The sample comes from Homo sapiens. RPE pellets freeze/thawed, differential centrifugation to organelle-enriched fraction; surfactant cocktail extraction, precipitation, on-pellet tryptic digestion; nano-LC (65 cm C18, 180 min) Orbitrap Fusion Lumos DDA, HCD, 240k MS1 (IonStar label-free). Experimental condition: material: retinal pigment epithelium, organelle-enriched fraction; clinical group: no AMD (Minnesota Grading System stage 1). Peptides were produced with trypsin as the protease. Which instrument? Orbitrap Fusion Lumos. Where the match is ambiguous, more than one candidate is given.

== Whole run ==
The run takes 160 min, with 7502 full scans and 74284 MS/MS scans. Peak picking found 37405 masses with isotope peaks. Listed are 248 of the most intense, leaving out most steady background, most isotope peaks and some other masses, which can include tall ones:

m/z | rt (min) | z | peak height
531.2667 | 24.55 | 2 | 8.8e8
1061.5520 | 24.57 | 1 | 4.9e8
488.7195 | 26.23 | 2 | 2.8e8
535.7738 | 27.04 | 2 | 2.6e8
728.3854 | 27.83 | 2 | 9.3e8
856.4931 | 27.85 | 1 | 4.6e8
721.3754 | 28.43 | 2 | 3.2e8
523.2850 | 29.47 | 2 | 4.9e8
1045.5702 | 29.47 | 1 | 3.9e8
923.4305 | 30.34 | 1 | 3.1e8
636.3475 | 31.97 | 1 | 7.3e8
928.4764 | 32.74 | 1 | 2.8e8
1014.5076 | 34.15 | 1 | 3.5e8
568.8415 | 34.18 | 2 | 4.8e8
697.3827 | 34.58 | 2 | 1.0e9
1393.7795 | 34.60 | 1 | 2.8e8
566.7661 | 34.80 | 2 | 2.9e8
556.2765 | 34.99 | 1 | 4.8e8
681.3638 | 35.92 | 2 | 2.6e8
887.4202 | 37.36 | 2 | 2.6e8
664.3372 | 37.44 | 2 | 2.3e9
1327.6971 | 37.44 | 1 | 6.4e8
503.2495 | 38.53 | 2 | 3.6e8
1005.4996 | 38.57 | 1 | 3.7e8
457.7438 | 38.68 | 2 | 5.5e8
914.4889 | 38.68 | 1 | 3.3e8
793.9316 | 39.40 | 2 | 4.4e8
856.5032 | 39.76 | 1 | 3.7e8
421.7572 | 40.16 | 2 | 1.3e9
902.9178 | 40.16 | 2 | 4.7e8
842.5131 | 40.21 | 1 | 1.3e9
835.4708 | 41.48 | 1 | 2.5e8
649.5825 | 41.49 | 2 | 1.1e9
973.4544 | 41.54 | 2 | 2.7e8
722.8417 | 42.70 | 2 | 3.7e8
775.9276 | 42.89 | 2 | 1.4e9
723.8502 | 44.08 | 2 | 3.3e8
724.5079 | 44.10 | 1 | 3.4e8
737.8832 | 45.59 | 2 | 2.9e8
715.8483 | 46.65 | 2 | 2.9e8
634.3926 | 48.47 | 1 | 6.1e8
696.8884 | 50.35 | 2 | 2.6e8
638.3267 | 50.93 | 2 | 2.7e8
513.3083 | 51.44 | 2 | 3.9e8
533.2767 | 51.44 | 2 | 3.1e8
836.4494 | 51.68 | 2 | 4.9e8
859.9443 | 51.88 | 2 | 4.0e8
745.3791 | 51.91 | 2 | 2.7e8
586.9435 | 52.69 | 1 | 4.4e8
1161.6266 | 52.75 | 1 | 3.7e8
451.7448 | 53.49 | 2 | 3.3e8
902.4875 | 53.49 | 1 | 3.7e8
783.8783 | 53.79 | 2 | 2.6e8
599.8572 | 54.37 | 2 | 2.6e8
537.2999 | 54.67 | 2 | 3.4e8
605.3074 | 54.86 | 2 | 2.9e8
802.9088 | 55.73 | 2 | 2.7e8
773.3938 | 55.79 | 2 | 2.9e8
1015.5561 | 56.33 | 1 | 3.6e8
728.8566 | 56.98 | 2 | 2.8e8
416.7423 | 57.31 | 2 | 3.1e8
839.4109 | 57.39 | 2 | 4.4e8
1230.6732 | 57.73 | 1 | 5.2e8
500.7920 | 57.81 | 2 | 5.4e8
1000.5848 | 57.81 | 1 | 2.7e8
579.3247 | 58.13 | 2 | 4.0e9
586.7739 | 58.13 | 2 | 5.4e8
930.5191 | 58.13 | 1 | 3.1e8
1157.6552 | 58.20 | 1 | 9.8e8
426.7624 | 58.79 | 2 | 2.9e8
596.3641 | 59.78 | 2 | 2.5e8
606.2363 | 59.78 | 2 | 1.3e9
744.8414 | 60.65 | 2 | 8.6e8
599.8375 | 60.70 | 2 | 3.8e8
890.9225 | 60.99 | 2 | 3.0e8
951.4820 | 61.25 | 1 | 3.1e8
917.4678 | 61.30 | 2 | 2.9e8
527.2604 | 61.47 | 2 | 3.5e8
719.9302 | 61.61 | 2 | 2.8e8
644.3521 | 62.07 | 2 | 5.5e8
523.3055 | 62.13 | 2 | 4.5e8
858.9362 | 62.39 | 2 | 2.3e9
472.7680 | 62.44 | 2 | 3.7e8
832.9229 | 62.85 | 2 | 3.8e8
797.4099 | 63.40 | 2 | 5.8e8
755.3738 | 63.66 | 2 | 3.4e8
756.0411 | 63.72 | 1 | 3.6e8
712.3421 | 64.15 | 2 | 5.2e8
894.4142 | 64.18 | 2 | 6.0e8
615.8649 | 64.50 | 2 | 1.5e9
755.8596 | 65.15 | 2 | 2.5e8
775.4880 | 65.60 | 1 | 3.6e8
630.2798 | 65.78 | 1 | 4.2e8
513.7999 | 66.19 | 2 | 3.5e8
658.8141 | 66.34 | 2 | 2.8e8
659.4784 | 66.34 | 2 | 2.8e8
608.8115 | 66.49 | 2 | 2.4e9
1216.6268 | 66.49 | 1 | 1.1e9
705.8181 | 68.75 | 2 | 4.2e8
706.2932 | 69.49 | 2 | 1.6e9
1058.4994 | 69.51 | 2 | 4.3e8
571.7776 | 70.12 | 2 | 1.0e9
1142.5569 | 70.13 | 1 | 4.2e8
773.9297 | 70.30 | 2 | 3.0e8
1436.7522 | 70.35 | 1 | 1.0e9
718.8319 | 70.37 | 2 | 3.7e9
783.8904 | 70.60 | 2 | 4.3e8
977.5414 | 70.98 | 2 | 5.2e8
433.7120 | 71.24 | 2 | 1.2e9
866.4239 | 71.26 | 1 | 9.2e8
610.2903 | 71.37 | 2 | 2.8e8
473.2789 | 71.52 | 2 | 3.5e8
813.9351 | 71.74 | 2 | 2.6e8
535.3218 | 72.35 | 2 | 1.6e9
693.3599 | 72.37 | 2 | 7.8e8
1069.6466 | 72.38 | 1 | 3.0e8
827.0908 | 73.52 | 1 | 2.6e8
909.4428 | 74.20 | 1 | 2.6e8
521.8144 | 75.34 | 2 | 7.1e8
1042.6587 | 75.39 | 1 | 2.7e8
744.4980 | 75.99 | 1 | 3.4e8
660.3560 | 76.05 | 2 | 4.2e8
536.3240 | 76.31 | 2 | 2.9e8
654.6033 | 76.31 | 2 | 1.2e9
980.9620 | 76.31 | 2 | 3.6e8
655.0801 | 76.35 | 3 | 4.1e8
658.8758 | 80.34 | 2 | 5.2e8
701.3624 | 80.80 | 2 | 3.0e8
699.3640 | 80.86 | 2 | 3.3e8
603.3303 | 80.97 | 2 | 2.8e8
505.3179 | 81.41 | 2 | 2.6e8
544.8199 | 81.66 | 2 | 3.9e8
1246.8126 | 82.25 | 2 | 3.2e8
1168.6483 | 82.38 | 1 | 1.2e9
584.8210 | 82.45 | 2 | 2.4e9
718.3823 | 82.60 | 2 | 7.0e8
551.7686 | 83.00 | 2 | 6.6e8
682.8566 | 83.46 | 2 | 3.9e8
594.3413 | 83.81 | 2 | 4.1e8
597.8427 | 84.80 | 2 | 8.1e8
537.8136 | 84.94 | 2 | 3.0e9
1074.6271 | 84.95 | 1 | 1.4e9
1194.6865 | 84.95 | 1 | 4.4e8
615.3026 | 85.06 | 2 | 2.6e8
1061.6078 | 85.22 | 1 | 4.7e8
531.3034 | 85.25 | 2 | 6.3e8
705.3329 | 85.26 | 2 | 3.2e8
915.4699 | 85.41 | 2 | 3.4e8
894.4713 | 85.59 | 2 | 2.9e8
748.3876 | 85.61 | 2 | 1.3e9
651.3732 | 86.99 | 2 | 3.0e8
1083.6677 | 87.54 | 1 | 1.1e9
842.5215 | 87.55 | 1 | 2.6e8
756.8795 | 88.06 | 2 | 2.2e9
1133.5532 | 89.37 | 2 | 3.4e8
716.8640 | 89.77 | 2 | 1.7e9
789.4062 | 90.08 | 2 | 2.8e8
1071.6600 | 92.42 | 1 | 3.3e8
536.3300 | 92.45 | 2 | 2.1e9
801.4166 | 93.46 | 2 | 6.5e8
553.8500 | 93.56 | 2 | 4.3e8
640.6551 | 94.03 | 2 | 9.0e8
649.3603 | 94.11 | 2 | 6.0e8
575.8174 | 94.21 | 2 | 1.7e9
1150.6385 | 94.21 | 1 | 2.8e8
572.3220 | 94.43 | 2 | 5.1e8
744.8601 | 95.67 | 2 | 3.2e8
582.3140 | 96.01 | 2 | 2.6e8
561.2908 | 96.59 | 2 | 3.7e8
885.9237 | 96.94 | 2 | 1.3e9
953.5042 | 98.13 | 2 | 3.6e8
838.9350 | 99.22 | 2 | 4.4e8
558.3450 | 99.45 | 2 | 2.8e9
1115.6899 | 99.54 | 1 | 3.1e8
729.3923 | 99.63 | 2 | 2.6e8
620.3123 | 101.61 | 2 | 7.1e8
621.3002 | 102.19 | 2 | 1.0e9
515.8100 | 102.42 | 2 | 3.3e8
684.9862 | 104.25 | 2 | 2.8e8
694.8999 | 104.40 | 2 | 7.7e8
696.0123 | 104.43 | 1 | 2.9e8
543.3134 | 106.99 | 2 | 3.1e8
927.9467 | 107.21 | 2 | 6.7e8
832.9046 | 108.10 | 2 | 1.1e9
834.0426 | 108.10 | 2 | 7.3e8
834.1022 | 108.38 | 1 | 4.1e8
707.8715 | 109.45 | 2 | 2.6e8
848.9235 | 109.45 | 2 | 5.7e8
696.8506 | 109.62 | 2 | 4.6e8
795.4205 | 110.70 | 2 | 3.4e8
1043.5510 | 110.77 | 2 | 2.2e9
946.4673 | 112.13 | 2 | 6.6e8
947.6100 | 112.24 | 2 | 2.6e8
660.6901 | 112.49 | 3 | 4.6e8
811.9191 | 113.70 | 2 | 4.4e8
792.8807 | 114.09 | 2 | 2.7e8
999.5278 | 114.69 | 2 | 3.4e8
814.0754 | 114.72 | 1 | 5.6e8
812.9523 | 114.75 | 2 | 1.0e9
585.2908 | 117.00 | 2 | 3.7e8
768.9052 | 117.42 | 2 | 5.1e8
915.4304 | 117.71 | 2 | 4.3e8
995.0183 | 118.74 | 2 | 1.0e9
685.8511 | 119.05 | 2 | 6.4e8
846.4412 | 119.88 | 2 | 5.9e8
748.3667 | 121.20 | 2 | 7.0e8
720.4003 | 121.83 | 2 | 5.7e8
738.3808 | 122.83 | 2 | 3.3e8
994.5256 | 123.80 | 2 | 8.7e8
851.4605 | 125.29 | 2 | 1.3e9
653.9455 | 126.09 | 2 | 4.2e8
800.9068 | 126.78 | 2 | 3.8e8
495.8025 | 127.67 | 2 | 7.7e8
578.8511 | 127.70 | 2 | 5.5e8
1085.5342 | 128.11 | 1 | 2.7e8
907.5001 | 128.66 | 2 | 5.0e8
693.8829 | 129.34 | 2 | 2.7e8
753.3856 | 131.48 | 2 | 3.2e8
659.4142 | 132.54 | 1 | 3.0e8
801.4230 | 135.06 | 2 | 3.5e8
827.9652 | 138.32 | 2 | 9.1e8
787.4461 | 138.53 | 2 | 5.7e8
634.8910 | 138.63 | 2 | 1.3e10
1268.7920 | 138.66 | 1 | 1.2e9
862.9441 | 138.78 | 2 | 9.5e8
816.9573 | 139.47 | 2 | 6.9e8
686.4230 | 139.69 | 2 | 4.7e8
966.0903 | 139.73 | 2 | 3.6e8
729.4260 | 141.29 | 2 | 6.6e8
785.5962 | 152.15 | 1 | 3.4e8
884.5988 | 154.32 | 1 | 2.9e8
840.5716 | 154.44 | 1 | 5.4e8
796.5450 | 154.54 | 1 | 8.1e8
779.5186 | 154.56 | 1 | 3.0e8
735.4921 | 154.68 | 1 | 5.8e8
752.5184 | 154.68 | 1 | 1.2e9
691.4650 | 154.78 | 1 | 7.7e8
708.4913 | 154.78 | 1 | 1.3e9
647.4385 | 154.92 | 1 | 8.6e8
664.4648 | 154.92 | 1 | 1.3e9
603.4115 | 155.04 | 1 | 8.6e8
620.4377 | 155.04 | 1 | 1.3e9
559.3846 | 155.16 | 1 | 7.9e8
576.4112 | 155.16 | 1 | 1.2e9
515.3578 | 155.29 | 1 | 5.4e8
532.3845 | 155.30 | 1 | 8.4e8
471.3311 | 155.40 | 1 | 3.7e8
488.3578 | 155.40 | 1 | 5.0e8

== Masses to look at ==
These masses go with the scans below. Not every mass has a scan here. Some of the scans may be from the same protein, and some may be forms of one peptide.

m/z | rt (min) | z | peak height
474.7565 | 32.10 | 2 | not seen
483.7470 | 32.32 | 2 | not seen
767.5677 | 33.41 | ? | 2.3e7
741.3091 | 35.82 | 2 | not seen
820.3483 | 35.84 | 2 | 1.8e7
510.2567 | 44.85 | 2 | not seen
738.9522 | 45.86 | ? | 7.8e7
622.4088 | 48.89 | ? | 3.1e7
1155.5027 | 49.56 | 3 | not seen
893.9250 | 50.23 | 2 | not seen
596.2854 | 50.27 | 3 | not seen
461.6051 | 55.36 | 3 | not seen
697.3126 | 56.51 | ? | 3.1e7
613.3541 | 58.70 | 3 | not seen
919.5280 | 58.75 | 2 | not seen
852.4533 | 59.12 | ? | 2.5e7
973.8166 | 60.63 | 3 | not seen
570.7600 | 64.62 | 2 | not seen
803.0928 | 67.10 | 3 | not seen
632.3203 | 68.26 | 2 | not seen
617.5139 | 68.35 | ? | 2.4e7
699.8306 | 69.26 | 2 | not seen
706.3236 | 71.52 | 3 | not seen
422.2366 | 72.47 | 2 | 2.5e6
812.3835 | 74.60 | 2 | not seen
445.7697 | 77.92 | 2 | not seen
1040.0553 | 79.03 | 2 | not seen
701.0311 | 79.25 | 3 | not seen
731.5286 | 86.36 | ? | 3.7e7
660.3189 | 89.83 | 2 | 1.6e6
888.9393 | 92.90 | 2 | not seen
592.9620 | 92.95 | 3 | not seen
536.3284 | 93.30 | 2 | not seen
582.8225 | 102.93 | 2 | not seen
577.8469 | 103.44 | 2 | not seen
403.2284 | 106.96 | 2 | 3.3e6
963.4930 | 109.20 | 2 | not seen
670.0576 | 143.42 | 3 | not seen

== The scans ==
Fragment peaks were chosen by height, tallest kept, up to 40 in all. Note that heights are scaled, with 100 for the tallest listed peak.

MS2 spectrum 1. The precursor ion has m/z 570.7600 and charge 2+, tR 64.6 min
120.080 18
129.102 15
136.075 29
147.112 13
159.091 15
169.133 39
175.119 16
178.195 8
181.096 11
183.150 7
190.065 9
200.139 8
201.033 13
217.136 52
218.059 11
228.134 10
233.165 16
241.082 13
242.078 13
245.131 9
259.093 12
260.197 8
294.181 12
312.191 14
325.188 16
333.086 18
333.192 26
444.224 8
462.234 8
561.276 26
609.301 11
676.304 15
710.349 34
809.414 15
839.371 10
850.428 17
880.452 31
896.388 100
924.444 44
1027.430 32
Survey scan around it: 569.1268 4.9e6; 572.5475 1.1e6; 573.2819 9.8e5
Potential peptides:
1. IMGYDWAER (confidence 0.99)
Annotated peaks: imm Y (136.075) | imm W (159.091) | y1 (175.119) | a2 (217.136) | b2 (245.131) | y4 (561.276) | y5 (676.304) | y6 (839.371) | y7 (896.388) | y8 (1027.430)
Likely also present: GC[+57.0215]DVTFEWK [z=2] - y1 (147.112) | b2 (218.059) | b3 (333.086) | y2 (333.192) | y3 (462.234) | y4 (609.301) | y5 (710.349) | y6 (809.414) | y7 (924.444)

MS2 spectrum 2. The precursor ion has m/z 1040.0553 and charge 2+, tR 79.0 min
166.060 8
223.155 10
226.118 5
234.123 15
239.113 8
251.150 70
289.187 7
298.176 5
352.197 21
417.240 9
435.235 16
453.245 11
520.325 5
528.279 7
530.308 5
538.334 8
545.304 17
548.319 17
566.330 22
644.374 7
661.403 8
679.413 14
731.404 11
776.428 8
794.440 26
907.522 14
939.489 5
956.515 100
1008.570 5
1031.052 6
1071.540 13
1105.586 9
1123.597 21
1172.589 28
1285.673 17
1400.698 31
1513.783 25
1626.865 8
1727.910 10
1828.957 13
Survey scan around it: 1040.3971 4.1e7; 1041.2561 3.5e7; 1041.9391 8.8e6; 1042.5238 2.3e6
Potential peptides:
1. LHTTLLDITDPQSVQQAAK (confidence 0.99)
Annotated peaks: a2 (223.155) | internal PQ (226.118) | internal HT (239.113) | b2 (251.150) | y3 (289.187) | b3 (352.197) | b4-H2O (435.235) | b4 (453.245) | y5-NH3 (528.279) | a5 (538.334) | y5 (545.304) | b5-H2O (548.319) | b5 (566.330) | y6 (644.374) | b6-H2O (661.403) | b6 (679.413) | y7 (731.404) | b7-H2O (776.428) | b7 (794.440) | b8 (907.522) | y9-NH3 (939.489) | y9 (956.515) | b9 (1008.570) | precursor-H2O²⁺ (1031.052) | y10 (1071.540) | b10-H2O (1105.586) | b10 (1123.597) | y11 (1172.589) | y12 (1285.673) | y13 (1400.698) | y14 (1513.783) | y15 (1626.865) | y16 (1727.910) | y17 (1828.957)

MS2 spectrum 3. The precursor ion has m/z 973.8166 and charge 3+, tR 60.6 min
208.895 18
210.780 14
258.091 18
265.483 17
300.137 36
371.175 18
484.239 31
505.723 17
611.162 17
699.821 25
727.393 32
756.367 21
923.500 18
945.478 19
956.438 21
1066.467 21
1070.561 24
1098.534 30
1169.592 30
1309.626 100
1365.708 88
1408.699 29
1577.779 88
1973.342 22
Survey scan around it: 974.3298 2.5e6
Potential peptides:
1. AKDTSSEEVNLSHIVPC[+57.0215]EPVPEEKPK (confidence 0.60)
Annotated peaks: internal PEEK (484.239) | b13²⁺ (699.821) | y6 (727.393) | b14²⁺ (756.367) | y8 (923.500) | y11 (1309.626) | y12 (1408.699)

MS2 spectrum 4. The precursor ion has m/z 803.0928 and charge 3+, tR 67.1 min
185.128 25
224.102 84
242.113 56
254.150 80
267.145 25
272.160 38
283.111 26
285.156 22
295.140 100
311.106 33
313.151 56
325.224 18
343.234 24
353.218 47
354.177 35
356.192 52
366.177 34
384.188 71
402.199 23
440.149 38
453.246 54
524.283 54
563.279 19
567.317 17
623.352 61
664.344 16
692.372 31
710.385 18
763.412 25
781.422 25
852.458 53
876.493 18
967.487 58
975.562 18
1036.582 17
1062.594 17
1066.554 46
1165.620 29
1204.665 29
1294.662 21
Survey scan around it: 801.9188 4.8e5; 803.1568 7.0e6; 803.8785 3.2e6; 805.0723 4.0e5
Potential peptides:
1. YKQETEQLVSNLKEENTLLK (confidence 0.60)
Annotated peaks: b13²⁺ (781.422) | b16²⁺ (967.487)
Likely also present: M[+15.9949]YEVVYQIGTETR [z=2] - b2 (311.106) | b3 (440.149) | y5 (563.279) | y9 (1066.554) | y10 (1165.620) | y11 (1294.662)

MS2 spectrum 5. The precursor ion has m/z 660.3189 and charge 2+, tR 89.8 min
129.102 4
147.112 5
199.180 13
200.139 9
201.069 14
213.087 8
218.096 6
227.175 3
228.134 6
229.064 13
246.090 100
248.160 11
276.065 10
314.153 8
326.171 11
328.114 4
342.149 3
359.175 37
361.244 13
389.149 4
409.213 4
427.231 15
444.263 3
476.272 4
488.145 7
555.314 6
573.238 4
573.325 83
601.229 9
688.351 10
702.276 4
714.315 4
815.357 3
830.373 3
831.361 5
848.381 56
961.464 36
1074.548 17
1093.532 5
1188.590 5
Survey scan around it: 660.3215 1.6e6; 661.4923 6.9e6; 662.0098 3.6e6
Potential peptides:
1. MNLIC[+57.0215]DPDLTK (confidence 0.99)
Annotated peaks: y1-H2O (129.102) | y1 (147.112) | internal LI-CO (199.180) | internal NL-CO (200.139) | internal DP (213.087) | a2 (218.096) | internal LI (227.175) | internal NL (228.134) | b2-NH3 (229.064) | b2 (246.090) | y2 (248.160) | internal C[+57.0215]D (276.065) | internal PDL (326.171) | internal DPD (328.114) | b3-NH3 (342.149) | b3 (359.175) | y3 (361.244) | internal IC[+57.0215]D (389.149) | y4 (476.272) | internal C[+57.0215]DPD (488.145) | y5-H2O (555.314) | y5 (573.325) | y6 (688.351) | y7-H2O (830.373) | y7-NH3 (831.361) | y7 (848.381) | y8 (961.464) | y9 (1074.548) | y10 (1188.590)

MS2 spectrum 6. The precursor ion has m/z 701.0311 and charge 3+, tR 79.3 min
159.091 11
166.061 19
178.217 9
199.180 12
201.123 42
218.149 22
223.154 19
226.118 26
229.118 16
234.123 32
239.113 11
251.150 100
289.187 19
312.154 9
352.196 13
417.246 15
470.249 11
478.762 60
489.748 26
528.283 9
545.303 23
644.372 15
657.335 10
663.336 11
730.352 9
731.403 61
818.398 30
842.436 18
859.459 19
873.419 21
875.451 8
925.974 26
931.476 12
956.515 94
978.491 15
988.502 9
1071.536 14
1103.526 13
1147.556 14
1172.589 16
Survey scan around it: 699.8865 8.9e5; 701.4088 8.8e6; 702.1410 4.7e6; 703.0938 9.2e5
Against scan 2, the neutral mass is about 21.98 Da heavier. Shared peaks include scan 2's b3, y3, y5, y6, y7, y9, y10 and y11.
Potential peptides:
1. LHTTLLDITDPQSVQQAAK, carrying a sodium ion in place of a proton (+21.982 Da) at an undetermined site (confidence 0.90)
Annotated peaks: y2-NH3 (201.123) | y2 (218.149) | a2 (223.154) | internal PQ (226.118) | internal HT (239.113) | b2 (251.150) | y3 (289.187) | b3 (352.196) | y4 (417.246) | y9-NH3²⁺ (470.249) | y9²⁺ (478.762) | y5 (545.303) | y6 (644.372) | y18³⁺ (663.336) | y7 (731.403) | y8-NH3 (842.436) | y8 (859.459) | y16²⁺ (875.451) | y17²⁺ (925.974) | y9 (956.515) | y10 (1071.536) | y11 (1172.589)

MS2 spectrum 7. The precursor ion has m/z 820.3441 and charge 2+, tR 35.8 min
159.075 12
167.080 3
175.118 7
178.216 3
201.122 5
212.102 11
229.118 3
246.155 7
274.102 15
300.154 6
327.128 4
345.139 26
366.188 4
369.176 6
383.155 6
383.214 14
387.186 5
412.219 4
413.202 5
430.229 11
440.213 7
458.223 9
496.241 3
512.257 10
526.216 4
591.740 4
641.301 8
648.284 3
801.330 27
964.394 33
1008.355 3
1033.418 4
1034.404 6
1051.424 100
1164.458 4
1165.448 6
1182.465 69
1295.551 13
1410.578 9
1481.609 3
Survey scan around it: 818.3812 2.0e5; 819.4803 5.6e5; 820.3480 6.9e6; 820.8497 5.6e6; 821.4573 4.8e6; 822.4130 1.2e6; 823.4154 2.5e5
Potential peptides:
1. ASADLMSYC[+57.0215]EEHAR (confidence 0.99)
Annotated peaks: b2 (159.075) | y1 (175.118) | internal DL-CO (201.122) | b3-H2O (212.102) | internal DL (229.118) | y2 (246.155) | internal SAD (274.102) | internal ADL (300.154) | b4-H2O (327.128) | b4 (345.139) | y3-NH3 (366.188) | y3 (383.214) | internal SADL (387.186) | a5 (430.229) | b5-H2O (440.213) | b5 (458.223) | y4 (512.257) | y8²⁺ (526.216) | y9²⁺ (591.740) | y5 (641.301) | y10²⁺ (648.284) | y6 (801.330) | y7 (964.394) | y8-H2O (1033.418) | y8-NH3 (1034.404) | y8 (1051.424) | y9-H2O (1164.458) | y9-NH3 (1165.448) | y9 (1182.465) | y10 (1295.551) | y11 (1410.578) | y12 (1481.609)

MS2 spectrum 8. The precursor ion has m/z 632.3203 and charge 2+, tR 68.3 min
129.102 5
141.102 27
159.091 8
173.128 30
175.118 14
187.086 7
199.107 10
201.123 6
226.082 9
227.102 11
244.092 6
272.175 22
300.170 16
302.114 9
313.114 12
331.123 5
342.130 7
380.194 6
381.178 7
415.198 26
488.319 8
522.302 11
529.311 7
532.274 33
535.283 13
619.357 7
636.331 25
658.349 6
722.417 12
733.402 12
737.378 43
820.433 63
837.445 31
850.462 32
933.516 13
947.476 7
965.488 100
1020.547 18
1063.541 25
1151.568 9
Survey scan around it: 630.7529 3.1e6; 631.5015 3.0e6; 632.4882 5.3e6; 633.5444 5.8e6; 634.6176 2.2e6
Potential peptides:
1. ENSISNMSLLR (confidence 0.99)
Annotated peaks: y1 (175.118) | b2-H2O (226.082) | b2 (244.092) | b3-H2O (313.114) | b3 (331.123) | y4 (488.319) | y5 (619.357) | y6 (733.402) | y7 (820.433) | y8 (933.516) | y9 (1020.547)
Likely also present: LWDLTTGTTTR [z=2] - b2 (300.170) | b3 (415.198) | y5 (535.283) | y6 (636.331) | y7 (737.378) | y8 (850.462) | y9 (965.488) | y10 (1151.568)

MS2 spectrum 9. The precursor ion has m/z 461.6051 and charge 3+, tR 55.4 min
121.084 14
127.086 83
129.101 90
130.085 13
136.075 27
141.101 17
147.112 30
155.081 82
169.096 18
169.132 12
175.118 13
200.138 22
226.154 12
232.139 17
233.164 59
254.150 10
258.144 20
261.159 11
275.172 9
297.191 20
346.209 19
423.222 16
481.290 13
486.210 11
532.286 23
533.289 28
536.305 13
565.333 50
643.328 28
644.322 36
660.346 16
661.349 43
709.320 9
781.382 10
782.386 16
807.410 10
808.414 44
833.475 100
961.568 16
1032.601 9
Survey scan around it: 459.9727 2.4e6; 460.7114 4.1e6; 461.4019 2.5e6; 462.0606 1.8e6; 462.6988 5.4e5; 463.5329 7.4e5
Potential peptides:
1. GPVPAKPTVLFEK (confidence 0.99)
Annotated peaks: a2 (127.086) | y1-H2O (129.101) | y1-NH3 (130.085) | internal PA-CO (141.101) | y1 (147.112) | b2 (155.081) | internal PA (169.096) | internal AK (200.138) | a3 (226.154) | internal LF-CO (233.164) | b3 (254.150) | y2-H2O (258.144) | internal LF (261.159) | internal PAK (297.191) | y3 (423.222) | y8²⁺ (481.290) | y4 (536.305) | y10²⁺ (565.333) | y7 (833.475) | y8 (961.568) | y9 (1032.601)

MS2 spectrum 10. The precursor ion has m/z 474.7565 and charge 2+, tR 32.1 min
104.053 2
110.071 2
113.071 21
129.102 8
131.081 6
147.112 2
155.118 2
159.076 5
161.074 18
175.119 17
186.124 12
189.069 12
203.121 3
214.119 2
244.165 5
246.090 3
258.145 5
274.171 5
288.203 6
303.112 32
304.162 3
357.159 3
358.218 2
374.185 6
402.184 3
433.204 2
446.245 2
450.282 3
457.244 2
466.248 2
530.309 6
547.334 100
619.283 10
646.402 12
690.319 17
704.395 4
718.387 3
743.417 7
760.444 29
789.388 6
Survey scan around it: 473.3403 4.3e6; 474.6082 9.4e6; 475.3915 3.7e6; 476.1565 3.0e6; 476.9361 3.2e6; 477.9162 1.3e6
Potential peptides:
1. GMNVPFKR (confidence 0.99)
Annotated peaks: imm M (104.053) | a2 (161.074) | y1 (175.119) | internal NV-CO (186.124) | b2 (189.069) | internal NV (214.119) | internal MN (246.090) | y4²⁺ (274.171) | b3 (303.112) | a4 (374.185) | b4 (402.184) | y7²⁺ (446.245) | y3 (450.282) | precursor-NH3²⁺ (466.248) | y4-NH3 (530.309) | y4 (547.334) | y5 (646.402) | y6-NH3 (743.417) | y6 (760.444)

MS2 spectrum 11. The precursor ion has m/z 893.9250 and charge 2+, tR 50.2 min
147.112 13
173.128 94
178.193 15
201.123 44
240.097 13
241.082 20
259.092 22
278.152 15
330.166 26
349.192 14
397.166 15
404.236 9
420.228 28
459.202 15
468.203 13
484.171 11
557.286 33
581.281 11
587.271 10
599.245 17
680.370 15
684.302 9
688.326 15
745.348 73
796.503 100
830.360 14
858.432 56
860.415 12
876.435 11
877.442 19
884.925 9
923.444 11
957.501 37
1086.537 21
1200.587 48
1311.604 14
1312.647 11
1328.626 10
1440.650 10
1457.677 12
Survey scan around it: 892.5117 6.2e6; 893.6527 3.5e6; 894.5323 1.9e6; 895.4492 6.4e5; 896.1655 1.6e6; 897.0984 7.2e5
Potential peptides:
1. SLEEQNEVIGMHAAMK (confidence 0.99)
Annotated peaks: y1 (147.112) | a2 (173.128) | b2 (201.123) | internal EE-H2O (241.082) | internal EE (259.092) | y2 (278.152) | b3 (330.166) | y3 (349.192) | internal GMHA (397.166) | y4 (420.228) | b4 (459.202) | y5 (557.286) | b5 (587.271) | y6 (688.326) | y7 (745.348) | b7 (830.360) | y8 (858.432) | precursor-H2O²⁺ (884.925) | y9 (957.501) | y10 (1086.537) | y11 (1200.587) | y12-NH3 (1311.604) | y12 (1328.626) | y13-NH3 (1440.650) | y13 (1457.677)

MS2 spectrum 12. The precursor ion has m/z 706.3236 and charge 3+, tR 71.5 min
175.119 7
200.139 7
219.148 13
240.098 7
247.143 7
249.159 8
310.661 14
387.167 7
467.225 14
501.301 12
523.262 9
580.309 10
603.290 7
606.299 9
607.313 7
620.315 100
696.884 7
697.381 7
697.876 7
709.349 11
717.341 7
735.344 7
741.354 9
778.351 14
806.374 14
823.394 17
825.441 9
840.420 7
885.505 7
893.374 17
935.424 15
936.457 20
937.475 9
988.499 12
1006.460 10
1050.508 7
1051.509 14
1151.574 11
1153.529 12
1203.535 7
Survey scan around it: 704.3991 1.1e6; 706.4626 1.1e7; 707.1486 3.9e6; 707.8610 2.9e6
Potential peptides:
1. SELHIENLN[+0.9840]MEADPGQYR (confidence 0.80)
2. SELHIEN[+0.9840]LNMEADPGQYR (confidence 0.10)
Annotated peaks (top candidate): y1 (175.119) | y5²⁺ (310.661) | b4 (467.225) | y4 (523.262) | b5 (580.309) | y5-NH3 (603.290) | y5 (620.315) | b6 (709.349) | y6 (735.344) | y7 (806.374) | b7 (823.394) | y8 (935.424) | y17-H2O²⁺ (1006.460) | b9 (1051.509)

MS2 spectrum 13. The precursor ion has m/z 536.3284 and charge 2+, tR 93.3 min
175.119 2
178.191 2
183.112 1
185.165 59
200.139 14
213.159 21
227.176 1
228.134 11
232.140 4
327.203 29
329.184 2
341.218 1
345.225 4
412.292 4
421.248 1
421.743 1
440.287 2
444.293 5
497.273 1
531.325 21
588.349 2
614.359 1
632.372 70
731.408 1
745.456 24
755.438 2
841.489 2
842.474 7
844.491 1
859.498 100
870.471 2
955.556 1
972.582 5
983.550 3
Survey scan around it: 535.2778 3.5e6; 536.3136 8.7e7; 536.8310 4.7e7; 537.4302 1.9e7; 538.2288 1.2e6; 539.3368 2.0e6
Potential peptides:
1. VINITSVLGR (confidence 0.99)
Annotated peaks: y1 (175.119) | a2 (185.165) | internal IN-CO (200.139) | b2 (213.159) | internal IN (228.134) | y2 (232.140) | b3 (327.203) | internal NIT (329.184) | internal INI (341.218) | y3 (345.225) | a4 (412.292) | y8-H2O²⁺ (421.248) | y8-NH3²⁺ (421.743) | b4 (440.287) | y4 (444.293) | y5 (531.325) | y6-H2O (614.359) | y6 (632.372) | y7 (745.456) | y8-H2O (841.489) | y8-NH3 (842.474) | y8 (859.498) | y9-NH3 (955.556) | y9 (972.582)

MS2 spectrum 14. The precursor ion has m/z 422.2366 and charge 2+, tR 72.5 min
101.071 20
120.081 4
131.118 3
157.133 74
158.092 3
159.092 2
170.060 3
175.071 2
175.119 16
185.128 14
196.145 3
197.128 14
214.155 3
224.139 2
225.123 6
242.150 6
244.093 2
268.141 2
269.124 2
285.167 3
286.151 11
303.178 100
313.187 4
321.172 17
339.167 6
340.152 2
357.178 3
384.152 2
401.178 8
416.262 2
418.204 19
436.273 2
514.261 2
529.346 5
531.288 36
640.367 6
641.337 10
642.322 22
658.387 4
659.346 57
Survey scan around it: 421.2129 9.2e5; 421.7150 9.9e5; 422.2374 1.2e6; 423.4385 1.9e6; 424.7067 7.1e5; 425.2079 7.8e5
Potential peptides:
1. ALQLDQR (confidence 0.99)
Annotated peaks: imm Q (101.071) | a2 (157.133) | y1-NH3 (158.092) | y1 (175.119) | b2 (185.128) | internal LQ-CO (214.155) | internal LQ (242.150) | internal DQ (244.093) | y2-H2O (285.167) | y2-NH3 (286.151) | y2 (303.178) | b3 (313.187) | y5-H2O²⁺ (321.172) | internal QLD (357.178) | y3-NH3 (401.178) | y3 (418.204) | y4-NH3 (514.261) | y4 (531.288) | y5-H2O (641.337) | y5-NH3 (642.322) | y5 (659.346)

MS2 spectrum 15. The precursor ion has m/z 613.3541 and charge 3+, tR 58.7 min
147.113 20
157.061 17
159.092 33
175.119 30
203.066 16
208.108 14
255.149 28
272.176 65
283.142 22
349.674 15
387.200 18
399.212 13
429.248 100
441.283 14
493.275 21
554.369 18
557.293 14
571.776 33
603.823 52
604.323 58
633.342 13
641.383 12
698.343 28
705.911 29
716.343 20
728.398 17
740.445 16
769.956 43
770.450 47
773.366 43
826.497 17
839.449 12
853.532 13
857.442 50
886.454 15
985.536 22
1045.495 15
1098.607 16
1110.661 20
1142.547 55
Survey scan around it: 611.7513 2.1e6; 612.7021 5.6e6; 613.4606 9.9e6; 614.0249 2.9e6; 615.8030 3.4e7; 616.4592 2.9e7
Potential peptides:
1. WLKGGVVLKEDALPGQK (confidence 0.99)
Annotated peaks: y1 (147.113) | imm W (159.092) | a2 (272.176) | internal PGQ (283.142) | y4 (429.248) | y9²⁺ (493.275) | b6 (641.383) | y14²⁺ (705.911) | y7 (728.398) | b7 (740.445) | y15²⁺ (769.956) | y16²⁺ (826.497) | b8 (853.532) | y8 (857.442) | y9 (985.536) | y10 (1098.607) | b10 (1110.661)

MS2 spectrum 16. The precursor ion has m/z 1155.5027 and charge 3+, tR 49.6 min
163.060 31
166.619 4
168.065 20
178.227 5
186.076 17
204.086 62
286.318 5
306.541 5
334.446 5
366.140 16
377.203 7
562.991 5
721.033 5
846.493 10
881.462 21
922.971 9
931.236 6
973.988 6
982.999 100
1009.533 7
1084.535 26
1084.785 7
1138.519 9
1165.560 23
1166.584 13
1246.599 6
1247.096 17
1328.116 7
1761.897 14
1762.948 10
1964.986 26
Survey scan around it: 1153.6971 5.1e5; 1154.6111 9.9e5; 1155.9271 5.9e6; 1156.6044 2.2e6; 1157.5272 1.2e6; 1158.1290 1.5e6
Potential peptides:
1. VPLQSAHLYYN[+1702.5813]VTEK (confidence 0.90)
Annotated peaks: HexNAc-2H2O oxonium (168.065) | HexNAc-H2O oxonium (186.076) | HexNAc oxonium (204.086) | HexHexNAc oxonium (366.140) | y3 (377.203) | b8 (846.493) | Y0²⁺ (881.462) | Y1²⁺ (982.999) | b9 (1009.533) | Y2²⁺ (1084.535) | Y3²⁺ (1165.560) | y9 (1166.584) | Y4²⁺ (1246.599) | Y0 (1761.897) | Y1 (1964.986)

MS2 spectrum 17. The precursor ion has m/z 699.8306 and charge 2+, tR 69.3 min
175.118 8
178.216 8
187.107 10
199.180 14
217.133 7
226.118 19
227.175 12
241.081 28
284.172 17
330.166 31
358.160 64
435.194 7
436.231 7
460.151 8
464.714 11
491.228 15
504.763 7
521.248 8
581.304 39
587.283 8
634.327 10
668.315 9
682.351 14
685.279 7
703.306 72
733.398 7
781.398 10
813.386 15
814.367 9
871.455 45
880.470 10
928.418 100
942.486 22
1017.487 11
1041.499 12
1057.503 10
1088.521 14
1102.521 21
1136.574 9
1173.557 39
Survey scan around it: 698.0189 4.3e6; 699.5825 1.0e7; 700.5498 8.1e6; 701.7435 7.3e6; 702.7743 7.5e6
Potential peptides:
1. [+42.0106]-TDVLPQPDC[+57.0215]SPK (confidence 0.90)
Annotated peaks: internal PQ (226.118) | b2-H2O (241.081) | a3 (330.166) | b3 (358.160) | internal PDC[+57.0215]S (460.151) | y8²⁺ (464.714) | y4 (491.228) | y6 (703.306) | y8 (928.418) | y9 (1041.499)
Likely also present: FPSAQHLVQAGFMTPAEHK [z=3] - y2 (284.172) | y5 (581.304) | b6 (668.315) | y6 (682.351) | b7 (781.398) | y7 (813.386) | b8 (880.470) | y9 (1017.487) | y10 (1088.521)

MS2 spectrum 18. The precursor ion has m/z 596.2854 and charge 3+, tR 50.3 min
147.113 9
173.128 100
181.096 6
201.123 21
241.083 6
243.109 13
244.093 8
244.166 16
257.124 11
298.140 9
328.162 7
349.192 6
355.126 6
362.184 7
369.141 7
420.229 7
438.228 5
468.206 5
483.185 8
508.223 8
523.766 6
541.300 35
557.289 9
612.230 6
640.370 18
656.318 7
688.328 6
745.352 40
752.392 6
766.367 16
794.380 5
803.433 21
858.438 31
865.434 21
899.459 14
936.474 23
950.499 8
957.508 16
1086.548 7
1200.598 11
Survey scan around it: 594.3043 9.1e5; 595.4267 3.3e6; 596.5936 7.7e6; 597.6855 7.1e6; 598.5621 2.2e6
The same neutral mass as scan 11, at another charge and at about the same time. Shared peaks include scan 11's y4, y5, y6, y7, y8, y9, y10 and y11.
Potential peptides:
1. SLEEQNEVIGMHAAMK (confidence 0.99)
Annotated peaks: y1 (147.113) | a2 (173.128) | b2 (201.123) | internal QN (243.109) | internal NE (244.093) | y3 (349.192) | y4 (420.229) | y5 (557.289) | y12-NH3²⁺ (656.318) | y6 (688.328) | y7 (745.352) | y8 (858.438) | y9 (957.508) | y10 (1086.548) | y11 (1200.598)

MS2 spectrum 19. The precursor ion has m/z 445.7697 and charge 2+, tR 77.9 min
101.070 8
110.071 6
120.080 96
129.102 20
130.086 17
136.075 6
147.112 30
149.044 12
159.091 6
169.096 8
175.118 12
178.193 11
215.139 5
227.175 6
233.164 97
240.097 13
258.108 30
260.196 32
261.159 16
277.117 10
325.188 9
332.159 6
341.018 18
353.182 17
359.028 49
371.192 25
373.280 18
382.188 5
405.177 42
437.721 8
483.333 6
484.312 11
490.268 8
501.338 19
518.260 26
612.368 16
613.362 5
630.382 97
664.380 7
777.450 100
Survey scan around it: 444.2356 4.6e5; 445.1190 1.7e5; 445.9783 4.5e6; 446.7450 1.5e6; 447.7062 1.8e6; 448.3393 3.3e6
Potential peptides:
1. LFEQILK (confidence 0.99)
Annotated peaks: imm Q (101.070) | imm F (120.080) | y1-H2O (129.102) | y1-NH3 (130.086) | y1 (147.112) | internal IL (227.175) | a2 (233.164) | internal EQ-H2O (240.097) | internal EQ (258.108) | y2 (260.196) | b2 (261.159) | internal FE (277.117) | internal EQI-H2O (353.182) | internal EQI (371.192) | y3 (373.280) | internal FEQ (405.177) | y4-NH3 (484.312) | a4 (490.268) | y4 (501.338) | b4 (518.260) | y5-H2O (612.368) | y5 (630.382) | y6 (777.450)

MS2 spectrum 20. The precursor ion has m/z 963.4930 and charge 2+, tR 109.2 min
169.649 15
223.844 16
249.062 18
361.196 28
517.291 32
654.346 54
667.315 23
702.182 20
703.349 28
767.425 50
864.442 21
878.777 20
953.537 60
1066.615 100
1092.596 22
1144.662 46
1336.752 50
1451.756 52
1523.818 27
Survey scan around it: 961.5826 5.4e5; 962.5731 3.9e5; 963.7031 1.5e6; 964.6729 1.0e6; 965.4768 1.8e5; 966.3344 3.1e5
Potential peptides:
1. AGSSTADGNVLSVLHGVWR (confidence 0.90)
Annotated peaks: y2 (361.196) | y4 (517.291) | y5 (654.346) | y6 (767.425) | y8 (953.537) | y9 (1066.615) | y12 (1336.752) | y13 (1451.756)

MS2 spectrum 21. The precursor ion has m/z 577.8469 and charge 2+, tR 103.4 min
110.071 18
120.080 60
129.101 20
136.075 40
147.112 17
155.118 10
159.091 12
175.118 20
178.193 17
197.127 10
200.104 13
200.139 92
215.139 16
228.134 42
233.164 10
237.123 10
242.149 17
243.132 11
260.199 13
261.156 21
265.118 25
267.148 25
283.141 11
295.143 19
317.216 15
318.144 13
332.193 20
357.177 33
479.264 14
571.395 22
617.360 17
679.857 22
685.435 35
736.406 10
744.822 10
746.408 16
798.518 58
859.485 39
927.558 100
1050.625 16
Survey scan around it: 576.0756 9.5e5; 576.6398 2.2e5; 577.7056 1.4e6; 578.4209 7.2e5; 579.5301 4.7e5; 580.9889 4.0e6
Potential peptides:
1. NLELNGLILR (confidence 0.99)
Annotated peaks: y1 (175.118) | a2 (200.139) | internal LE-CO (215.139) | b2 (228.134) | internal LE (243.132) | b3 (357.177) | y5 (571.395) | y6 (685.435) | b7-H2O (736.406) | y7 (798.518) | y8 (927.558)

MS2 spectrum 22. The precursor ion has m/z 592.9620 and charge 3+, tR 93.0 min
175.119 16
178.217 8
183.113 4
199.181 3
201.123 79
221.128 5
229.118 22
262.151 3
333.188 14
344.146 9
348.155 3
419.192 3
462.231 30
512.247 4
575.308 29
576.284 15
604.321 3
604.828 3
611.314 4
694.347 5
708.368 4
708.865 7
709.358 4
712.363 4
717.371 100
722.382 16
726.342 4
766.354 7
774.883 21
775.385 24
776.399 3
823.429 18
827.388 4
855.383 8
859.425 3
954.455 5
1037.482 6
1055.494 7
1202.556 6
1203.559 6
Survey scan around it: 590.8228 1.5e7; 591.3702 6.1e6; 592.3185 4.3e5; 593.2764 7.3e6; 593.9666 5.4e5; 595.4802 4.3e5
Potential peptides:
1. DLDPEREVTFLEASR (confidence 0.99)
Annotated peaks: y1 (175.119) | a2 (201.123) | b2 (229.118) | y2 (262.151) | y3 (333.188) | b3 (344.146) | b7-H2O²⁺ (419.192) | y4 (462.231) | internal PERE (512.247) | y5 (575.308) | y10²⁺ (604.321) | y10²⁺ 13C (604.828) | internal PEREV (611.314) | y12-H2O²⁺ (708.368) | y12-NH3²⁺ (708.865) | internal PEREVT (712.363) | y12²⁺ (717.371) | y6 (722.382) | b6 (726.342) | y13²⁺ (774.883) | y13²⁺ 13C (775.385) | y7 (823.429) | a7 (827.388) | b7 (855.383) | b8 (954.455) | b9-H2O (1037.482) | b9 (1055.494) | b10 (1202.556) | b10 13C (1203.559)

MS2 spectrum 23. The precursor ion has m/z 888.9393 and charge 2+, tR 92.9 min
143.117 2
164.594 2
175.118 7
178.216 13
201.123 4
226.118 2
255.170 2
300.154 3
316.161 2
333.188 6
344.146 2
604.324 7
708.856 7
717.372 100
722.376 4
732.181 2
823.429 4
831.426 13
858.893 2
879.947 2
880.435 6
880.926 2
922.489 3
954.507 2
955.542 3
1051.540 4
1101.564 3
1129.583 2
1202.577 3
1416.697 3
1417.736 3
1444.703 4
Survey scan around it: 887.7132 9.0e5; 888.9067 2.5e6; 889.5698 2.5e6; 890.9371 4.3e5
Same neutral mass as scan 22, at another charge and at about the same time. The peaks in common include that scan's b3, b10, y1, y3, y6, y7, y10²⁺ and y12²⁺.
Potential peptides:
1. DLDPEREVTFLEASR (confidence 0.99)
Annotated peaks: y1 (175.118) | a2 (201.123) | y3-NH3 (316.161) | y3 (333.188) | b3 (344.146) | y10²⁺ (604.324) | y12-NH3²⁺ (708.856) | y12²⁺ (717.372) | y6 (722.376) | y7 (823.429) | y14²⁺ (831.426) | precursor-NH3²⁺ (880.435) | y8 (922.489) | y9 (1051.540) | b10 (1202.577) | y12-NH3 (1416.697) | b12 (1444.703)

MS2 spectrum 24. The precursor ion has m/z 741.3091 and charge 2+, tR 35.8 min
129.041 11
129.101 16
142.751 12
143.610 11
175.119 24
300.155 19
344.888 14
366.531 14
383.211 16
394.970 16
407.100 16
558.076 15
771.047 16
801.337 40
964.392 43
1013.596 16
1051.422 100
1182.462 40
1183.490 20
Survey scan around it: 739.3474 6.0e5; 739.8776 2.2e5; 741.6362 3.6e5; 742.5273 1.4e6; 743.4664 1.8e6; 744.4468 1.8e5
Against scan 7, this peptide measures about 158.07 Da lighter. The peaks in common include scan 7's y1, y3, y7, y8 and y9. Shifted by that mass: that scan's b5 to 300.155 (b3 here).
Potential peptides:
1. ADLMSYC[+57.0215]EEHAR (confidence 0.99)
Annotated peaks: y1 (175.119) | b3 (300.155) | y3 (383.211) | y7 (964.392) | y8 (1051.422) | y9 (1182.462)

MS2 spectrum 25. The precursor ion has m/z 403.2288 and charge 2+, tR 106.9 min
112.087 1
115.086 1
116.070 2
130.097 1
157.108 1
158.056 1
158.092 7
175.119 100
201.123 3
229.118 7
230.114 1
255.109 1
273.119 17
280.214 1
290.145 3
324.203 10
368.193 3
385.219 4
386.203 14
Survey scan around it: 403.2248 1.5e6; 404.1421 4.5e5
Potential peptides: unassigned

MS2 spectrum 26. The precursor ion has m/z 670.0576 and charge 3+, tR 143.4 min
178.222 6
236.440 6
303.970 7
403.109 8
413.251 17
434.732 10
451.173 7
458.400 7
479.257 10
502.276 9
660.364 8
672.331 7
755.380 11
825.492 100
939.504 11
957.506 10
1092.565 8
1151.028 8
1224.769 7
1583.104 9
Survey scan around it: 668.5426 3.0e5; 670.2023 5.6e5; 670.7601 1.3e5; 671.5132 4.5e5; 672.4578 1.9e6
Potential peptides:
1. TM[+15.9949]GPIGVTLALLPLLQQAR (confidence 0.60)
Annotated peaks: y7²⁺ (413.251) | y4 (502.276) | b7 (672.331) | b8-H2O (755.380) | y7 (825.492) | b10-H2O (939.504) | b10 (957.506)

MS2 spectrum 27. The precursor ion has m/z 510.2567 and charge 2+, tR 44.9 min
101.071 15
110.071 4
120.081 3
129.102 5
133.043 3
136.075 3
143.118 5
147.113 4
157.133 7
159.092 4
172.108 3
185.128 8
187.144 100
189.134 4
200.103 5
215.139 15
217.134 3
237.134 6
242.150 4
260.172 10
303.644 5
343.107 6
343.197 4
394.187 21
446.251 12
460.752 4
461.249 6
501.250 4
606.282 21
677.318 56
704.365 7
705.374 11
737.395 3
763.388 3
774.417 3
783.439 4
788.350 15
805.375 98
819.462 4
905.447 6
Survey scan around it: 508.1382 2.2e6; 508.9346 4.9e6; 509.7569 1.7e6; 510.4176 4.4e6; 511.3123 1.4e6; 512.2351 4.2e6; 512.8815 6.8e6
Potential peptides:
1. TLQAC[+57.0215]WAR[+14.0157] (confidence 0.90)
Annotated peaks: imm Q (101.071) | imm C(cam) (133.043) | imm W (159.092) | y1-NH3 (172.108) | a2 (187.144) | y1 (189.134) | internal QA (200.103) | b2 (215.139) | internal LQ (242.150) | y2 (260.172) | y4²⁺ (303.644) | b3 (343.197) | y3 (446.251) | precursor-H2O²⁺ (501.250) | y4 (606.282) | y5 (677.318) | y6-NH3 (788.350) | y6 (805.375)

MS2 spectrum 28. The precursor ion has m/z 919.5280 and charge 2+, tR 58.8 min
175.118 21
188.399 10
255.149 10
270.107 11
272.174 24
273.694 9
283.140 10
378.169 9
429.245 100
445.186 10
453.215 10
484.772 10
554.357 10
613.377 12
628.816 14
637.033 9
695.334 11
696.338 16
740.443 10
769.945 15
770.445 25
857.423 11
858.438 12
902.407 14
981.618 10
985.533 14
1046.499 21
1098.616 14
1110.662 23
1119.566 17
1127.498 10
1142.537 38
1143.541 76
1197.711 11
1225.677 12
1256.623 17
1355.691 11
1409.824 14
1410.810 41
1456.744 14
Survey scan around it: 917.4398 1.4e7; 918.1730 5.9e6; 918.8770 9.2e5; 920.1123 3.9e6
Same neutral mass as scan 15, in a different charge state and at about the same time. The peaks in common include scan 15's b7, b10, y4, y8, y9, y10 and y15²⁺.
Potential peptides:
1. WLKGGVVLKEDALPGQK (confidence 0.99)
Annotated peaks: a2 (272.174) | internal PGQ (283.140) | y4 (429.245) | y6 (613.377) | b7 (740.443) | y15²⁺ (769.945) | y15²⁺ 13C (770.445) | y8 (857.423) | b9 (981.618) | y9 (985.533) | y10 (1098.616) | b10 (1110.662) | b11 (1225.677) | b13 (1409.824) | y14 (1410.810)

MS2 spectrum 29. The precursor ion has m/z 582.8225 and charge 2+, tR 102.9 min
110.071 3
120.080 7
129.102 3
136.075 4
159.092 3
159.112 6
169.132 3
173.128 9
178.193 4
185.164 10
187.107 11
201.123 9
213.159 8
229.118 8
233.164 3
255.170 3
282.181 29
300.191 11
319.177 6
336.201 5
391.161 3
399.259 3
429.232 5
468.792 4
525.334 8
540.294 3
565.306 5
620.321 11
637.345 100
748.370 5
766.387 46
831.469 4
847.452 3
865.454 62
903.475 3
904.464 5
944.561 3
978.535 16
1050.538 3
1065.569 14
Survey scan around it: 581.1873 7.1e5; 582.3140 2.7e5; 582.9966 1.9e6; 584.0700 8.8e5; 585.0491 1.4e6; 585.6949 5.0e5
Potential peptides:
1. VSIVEPGFFR[+14.0157] (confidence 0.85)
Annotated peaks: imm F (120.080) | a2 (159.112) | internal SI-CO (173.128) | internal IV-CO (185.164) | b2 (187.107) | internal SI (201.123) | internal IV (213.159) | internal VE (229.118) | b3-H2O (282.181) | b3 (300.191) | y5²⁺ (319.177) | y2 (336.201) | b4 (399.259) | internal SIVE (429.232) | y4 (540.294) | y5-NH3 (620.321) | y5 (637.345) | y6-H2O (748.370) | y6 (766.387) | y7-H2O (847.452) | y7 (865.454) | y8 (978.535) | y9 (1065.569)

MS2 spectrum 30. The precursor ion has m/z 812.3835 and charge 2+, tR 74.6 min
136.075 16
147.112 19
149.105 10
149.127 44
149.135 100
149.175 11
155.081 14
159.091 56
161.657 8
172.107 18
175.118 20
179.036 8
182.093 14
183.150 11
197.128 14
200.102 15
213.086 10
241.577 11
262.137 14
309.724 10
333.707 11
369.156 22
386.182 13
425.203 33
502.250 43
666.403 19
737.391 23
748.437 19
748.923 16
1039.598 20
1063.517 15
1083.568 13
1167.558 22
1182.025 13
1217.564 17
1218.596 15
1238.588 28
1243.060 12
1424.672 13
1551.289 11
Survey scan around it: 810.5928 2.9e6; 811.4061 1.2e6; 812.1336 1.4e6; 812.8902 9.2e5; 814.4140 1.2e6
Potential peptides:
1. QAWATDDVAQIYDK (confidence 0.99)
Annotated peaks: imm Y (136.075) | y1 (147.112) | imm W (159.091) | a2 (172.107) | b2-H2O (182.093) | b2 (200.102) | y2 (262.137) | b3-NH3 (369.156) | b3 (386.182) | y3 (425.203) | y6 (737.391) | y10 (1167.558) | y11 (1238.588) | y12 (1424.672)

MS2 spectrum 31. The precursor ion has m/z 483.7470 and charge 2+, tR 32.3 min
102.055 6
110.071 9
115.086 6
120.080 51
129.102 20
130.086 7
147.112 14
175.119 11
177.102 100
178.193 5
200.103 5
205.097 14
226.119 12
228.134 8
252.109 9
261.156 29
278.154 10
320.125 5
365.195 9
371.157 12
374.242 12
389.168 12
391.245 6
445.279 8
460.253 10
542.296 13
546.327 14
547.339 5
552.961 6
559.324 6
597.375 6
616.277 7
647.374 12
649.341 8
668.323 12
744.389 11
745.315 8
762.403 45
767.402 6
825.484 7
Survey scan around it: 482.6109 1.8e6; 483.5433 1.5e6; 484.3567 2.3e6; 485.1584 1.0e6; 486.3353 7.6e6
Potential peptides:
1. GFDTTAINK (confidence 0.99)
Annotated peaks: imm F (120.080) | y1-H2O (129.102) | y1-NH3 (130.086) | y1 (147.112) | a2 (177.102) | b2 (205.097) | internal IN (228.134) | y2 (261.156) | b3 (320.125) | y3 (374.242) | internal DTTA (389.168) | y4 (445.279) | y5 (546.327) | y6 (647.374) | y7-H2O (744.389) | y7 (762.403)

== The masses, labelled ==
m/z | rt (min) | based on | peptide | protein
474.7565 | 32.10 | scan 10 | GMNVPFKR | LAMTOR4
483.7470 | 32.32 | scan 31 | GFDTTAINK | ARHGEF7
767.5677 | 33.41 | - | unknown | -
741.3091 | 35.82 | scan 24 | ADLMSYC[+57.0215]EEHAR | GNG12
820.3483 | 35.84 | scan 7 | ASADLMSYC[+57.0215]EEHAR | GNG12
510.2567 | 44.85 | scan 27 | TLQAC[+57.0215]WAR[+14.0157] | RDH5
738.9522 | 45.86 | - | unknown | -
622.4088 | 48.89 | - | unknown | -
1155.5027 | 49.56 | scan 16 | VPLQSAHLYYN[+1702.5813]VTEK | P3H1
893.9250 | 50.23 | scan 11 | SLEEQNEVIGMHAAMK | FICD
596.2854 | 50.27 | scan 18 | SLEEQNEVIGMHAAMK | FICD
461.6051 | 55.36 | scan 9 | GPVPAKPTVLFEK | MAP1S
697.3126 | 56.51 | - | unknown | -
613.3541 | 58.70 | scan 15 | WLKGGVVLKEDALPGQK | BSG
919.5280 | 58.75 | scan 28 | WLKGGVVLKEDALPGQK | BSG
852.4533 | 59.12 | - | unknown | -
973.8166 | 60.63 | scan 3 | AKDTSSEEVNLSHIVPC[+57.0215]EPVPEEKPK (uncertain) | SPART, if the peptide is right
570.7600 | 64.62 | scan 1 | IMGYDWAER | RARS2
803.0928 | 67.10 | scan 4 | YKQETEQLVSNLKEENTLLK (uncertain) | MYO5A, if the peptide is right
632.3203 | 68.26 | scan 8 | ENSISNMSLLR | KIAA1217
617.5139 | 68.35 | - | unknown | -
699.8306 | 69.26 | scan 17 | [+42.0106]-TDVLPQPDC[+57.0215]SPK | ABR
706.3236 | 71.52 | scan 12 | SELHIENLN[+0.9840]MEADPGQYR (site uncertain) | BSG
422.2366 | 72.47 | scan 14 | ALQLDQR | RDH5
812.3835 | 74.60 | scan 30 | QAWATDDVAQIYDK | CNOT1
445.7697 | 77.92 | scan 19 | LFEQILK | CAMK1 (or a close relative)
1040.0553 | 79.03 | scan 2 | LHTTLLDITDPQSVQQAAK | RDH5
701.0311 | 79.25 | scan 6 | LHTTLLDITDPQSVQQAAK and a sodium ion in place of a proton (+21.982 Da), position not fixed by the fragments | RDH5
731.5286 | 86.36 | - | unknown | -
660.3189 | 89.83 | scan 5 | MNLIC[+57.0215]DPDLTK | RDH5
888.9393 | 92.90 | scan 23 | DLDPEREVTFLEASR | RAB4B
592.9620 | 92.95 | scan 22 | DLDPEREVTFLEASR | RAB4B
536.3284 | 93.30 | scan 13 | VINITSVLGR | RDH5
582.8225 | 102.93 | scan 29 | VSIVEPGFFR[+14.0157] | RDH5
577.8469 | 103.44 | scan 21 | NLELNGLILR | CEP78
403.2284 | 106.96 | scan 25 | unknown | -
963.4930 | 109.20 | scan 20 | AGSSTADGNVLSVLHGVWR | SLC25A26
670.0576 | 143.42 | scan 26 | TM[+15.9949]GPIGVTLALLPLLQQAR (uncertain) | RDH5, if the peptide is right

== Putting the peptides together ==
- Scans 2, 5, 6, 13, 14, 27 and 29: 6 peptides of Retinol dehydrogenase 5 (RDH5, Q92781). These scans cover residues 45-51, 76-94, 158-167, 200-209, 221-228 and 253-263 of its 318 residues. Scan 26 may belong here too.
- Scans 7 and 24: 2 peptides of Guanine nucleotide-binding protein G(I)/G(S)/G(O) subunit gamma-12 (GNG12, Q9UBI6). These scans cover residues 35-48 of its 72 residues.
- Scans 12, 15 and 28: 2 peptides of Basigin (BSG, P35613). These scans cover residues 171-187 and 283-300 of its 385 residues.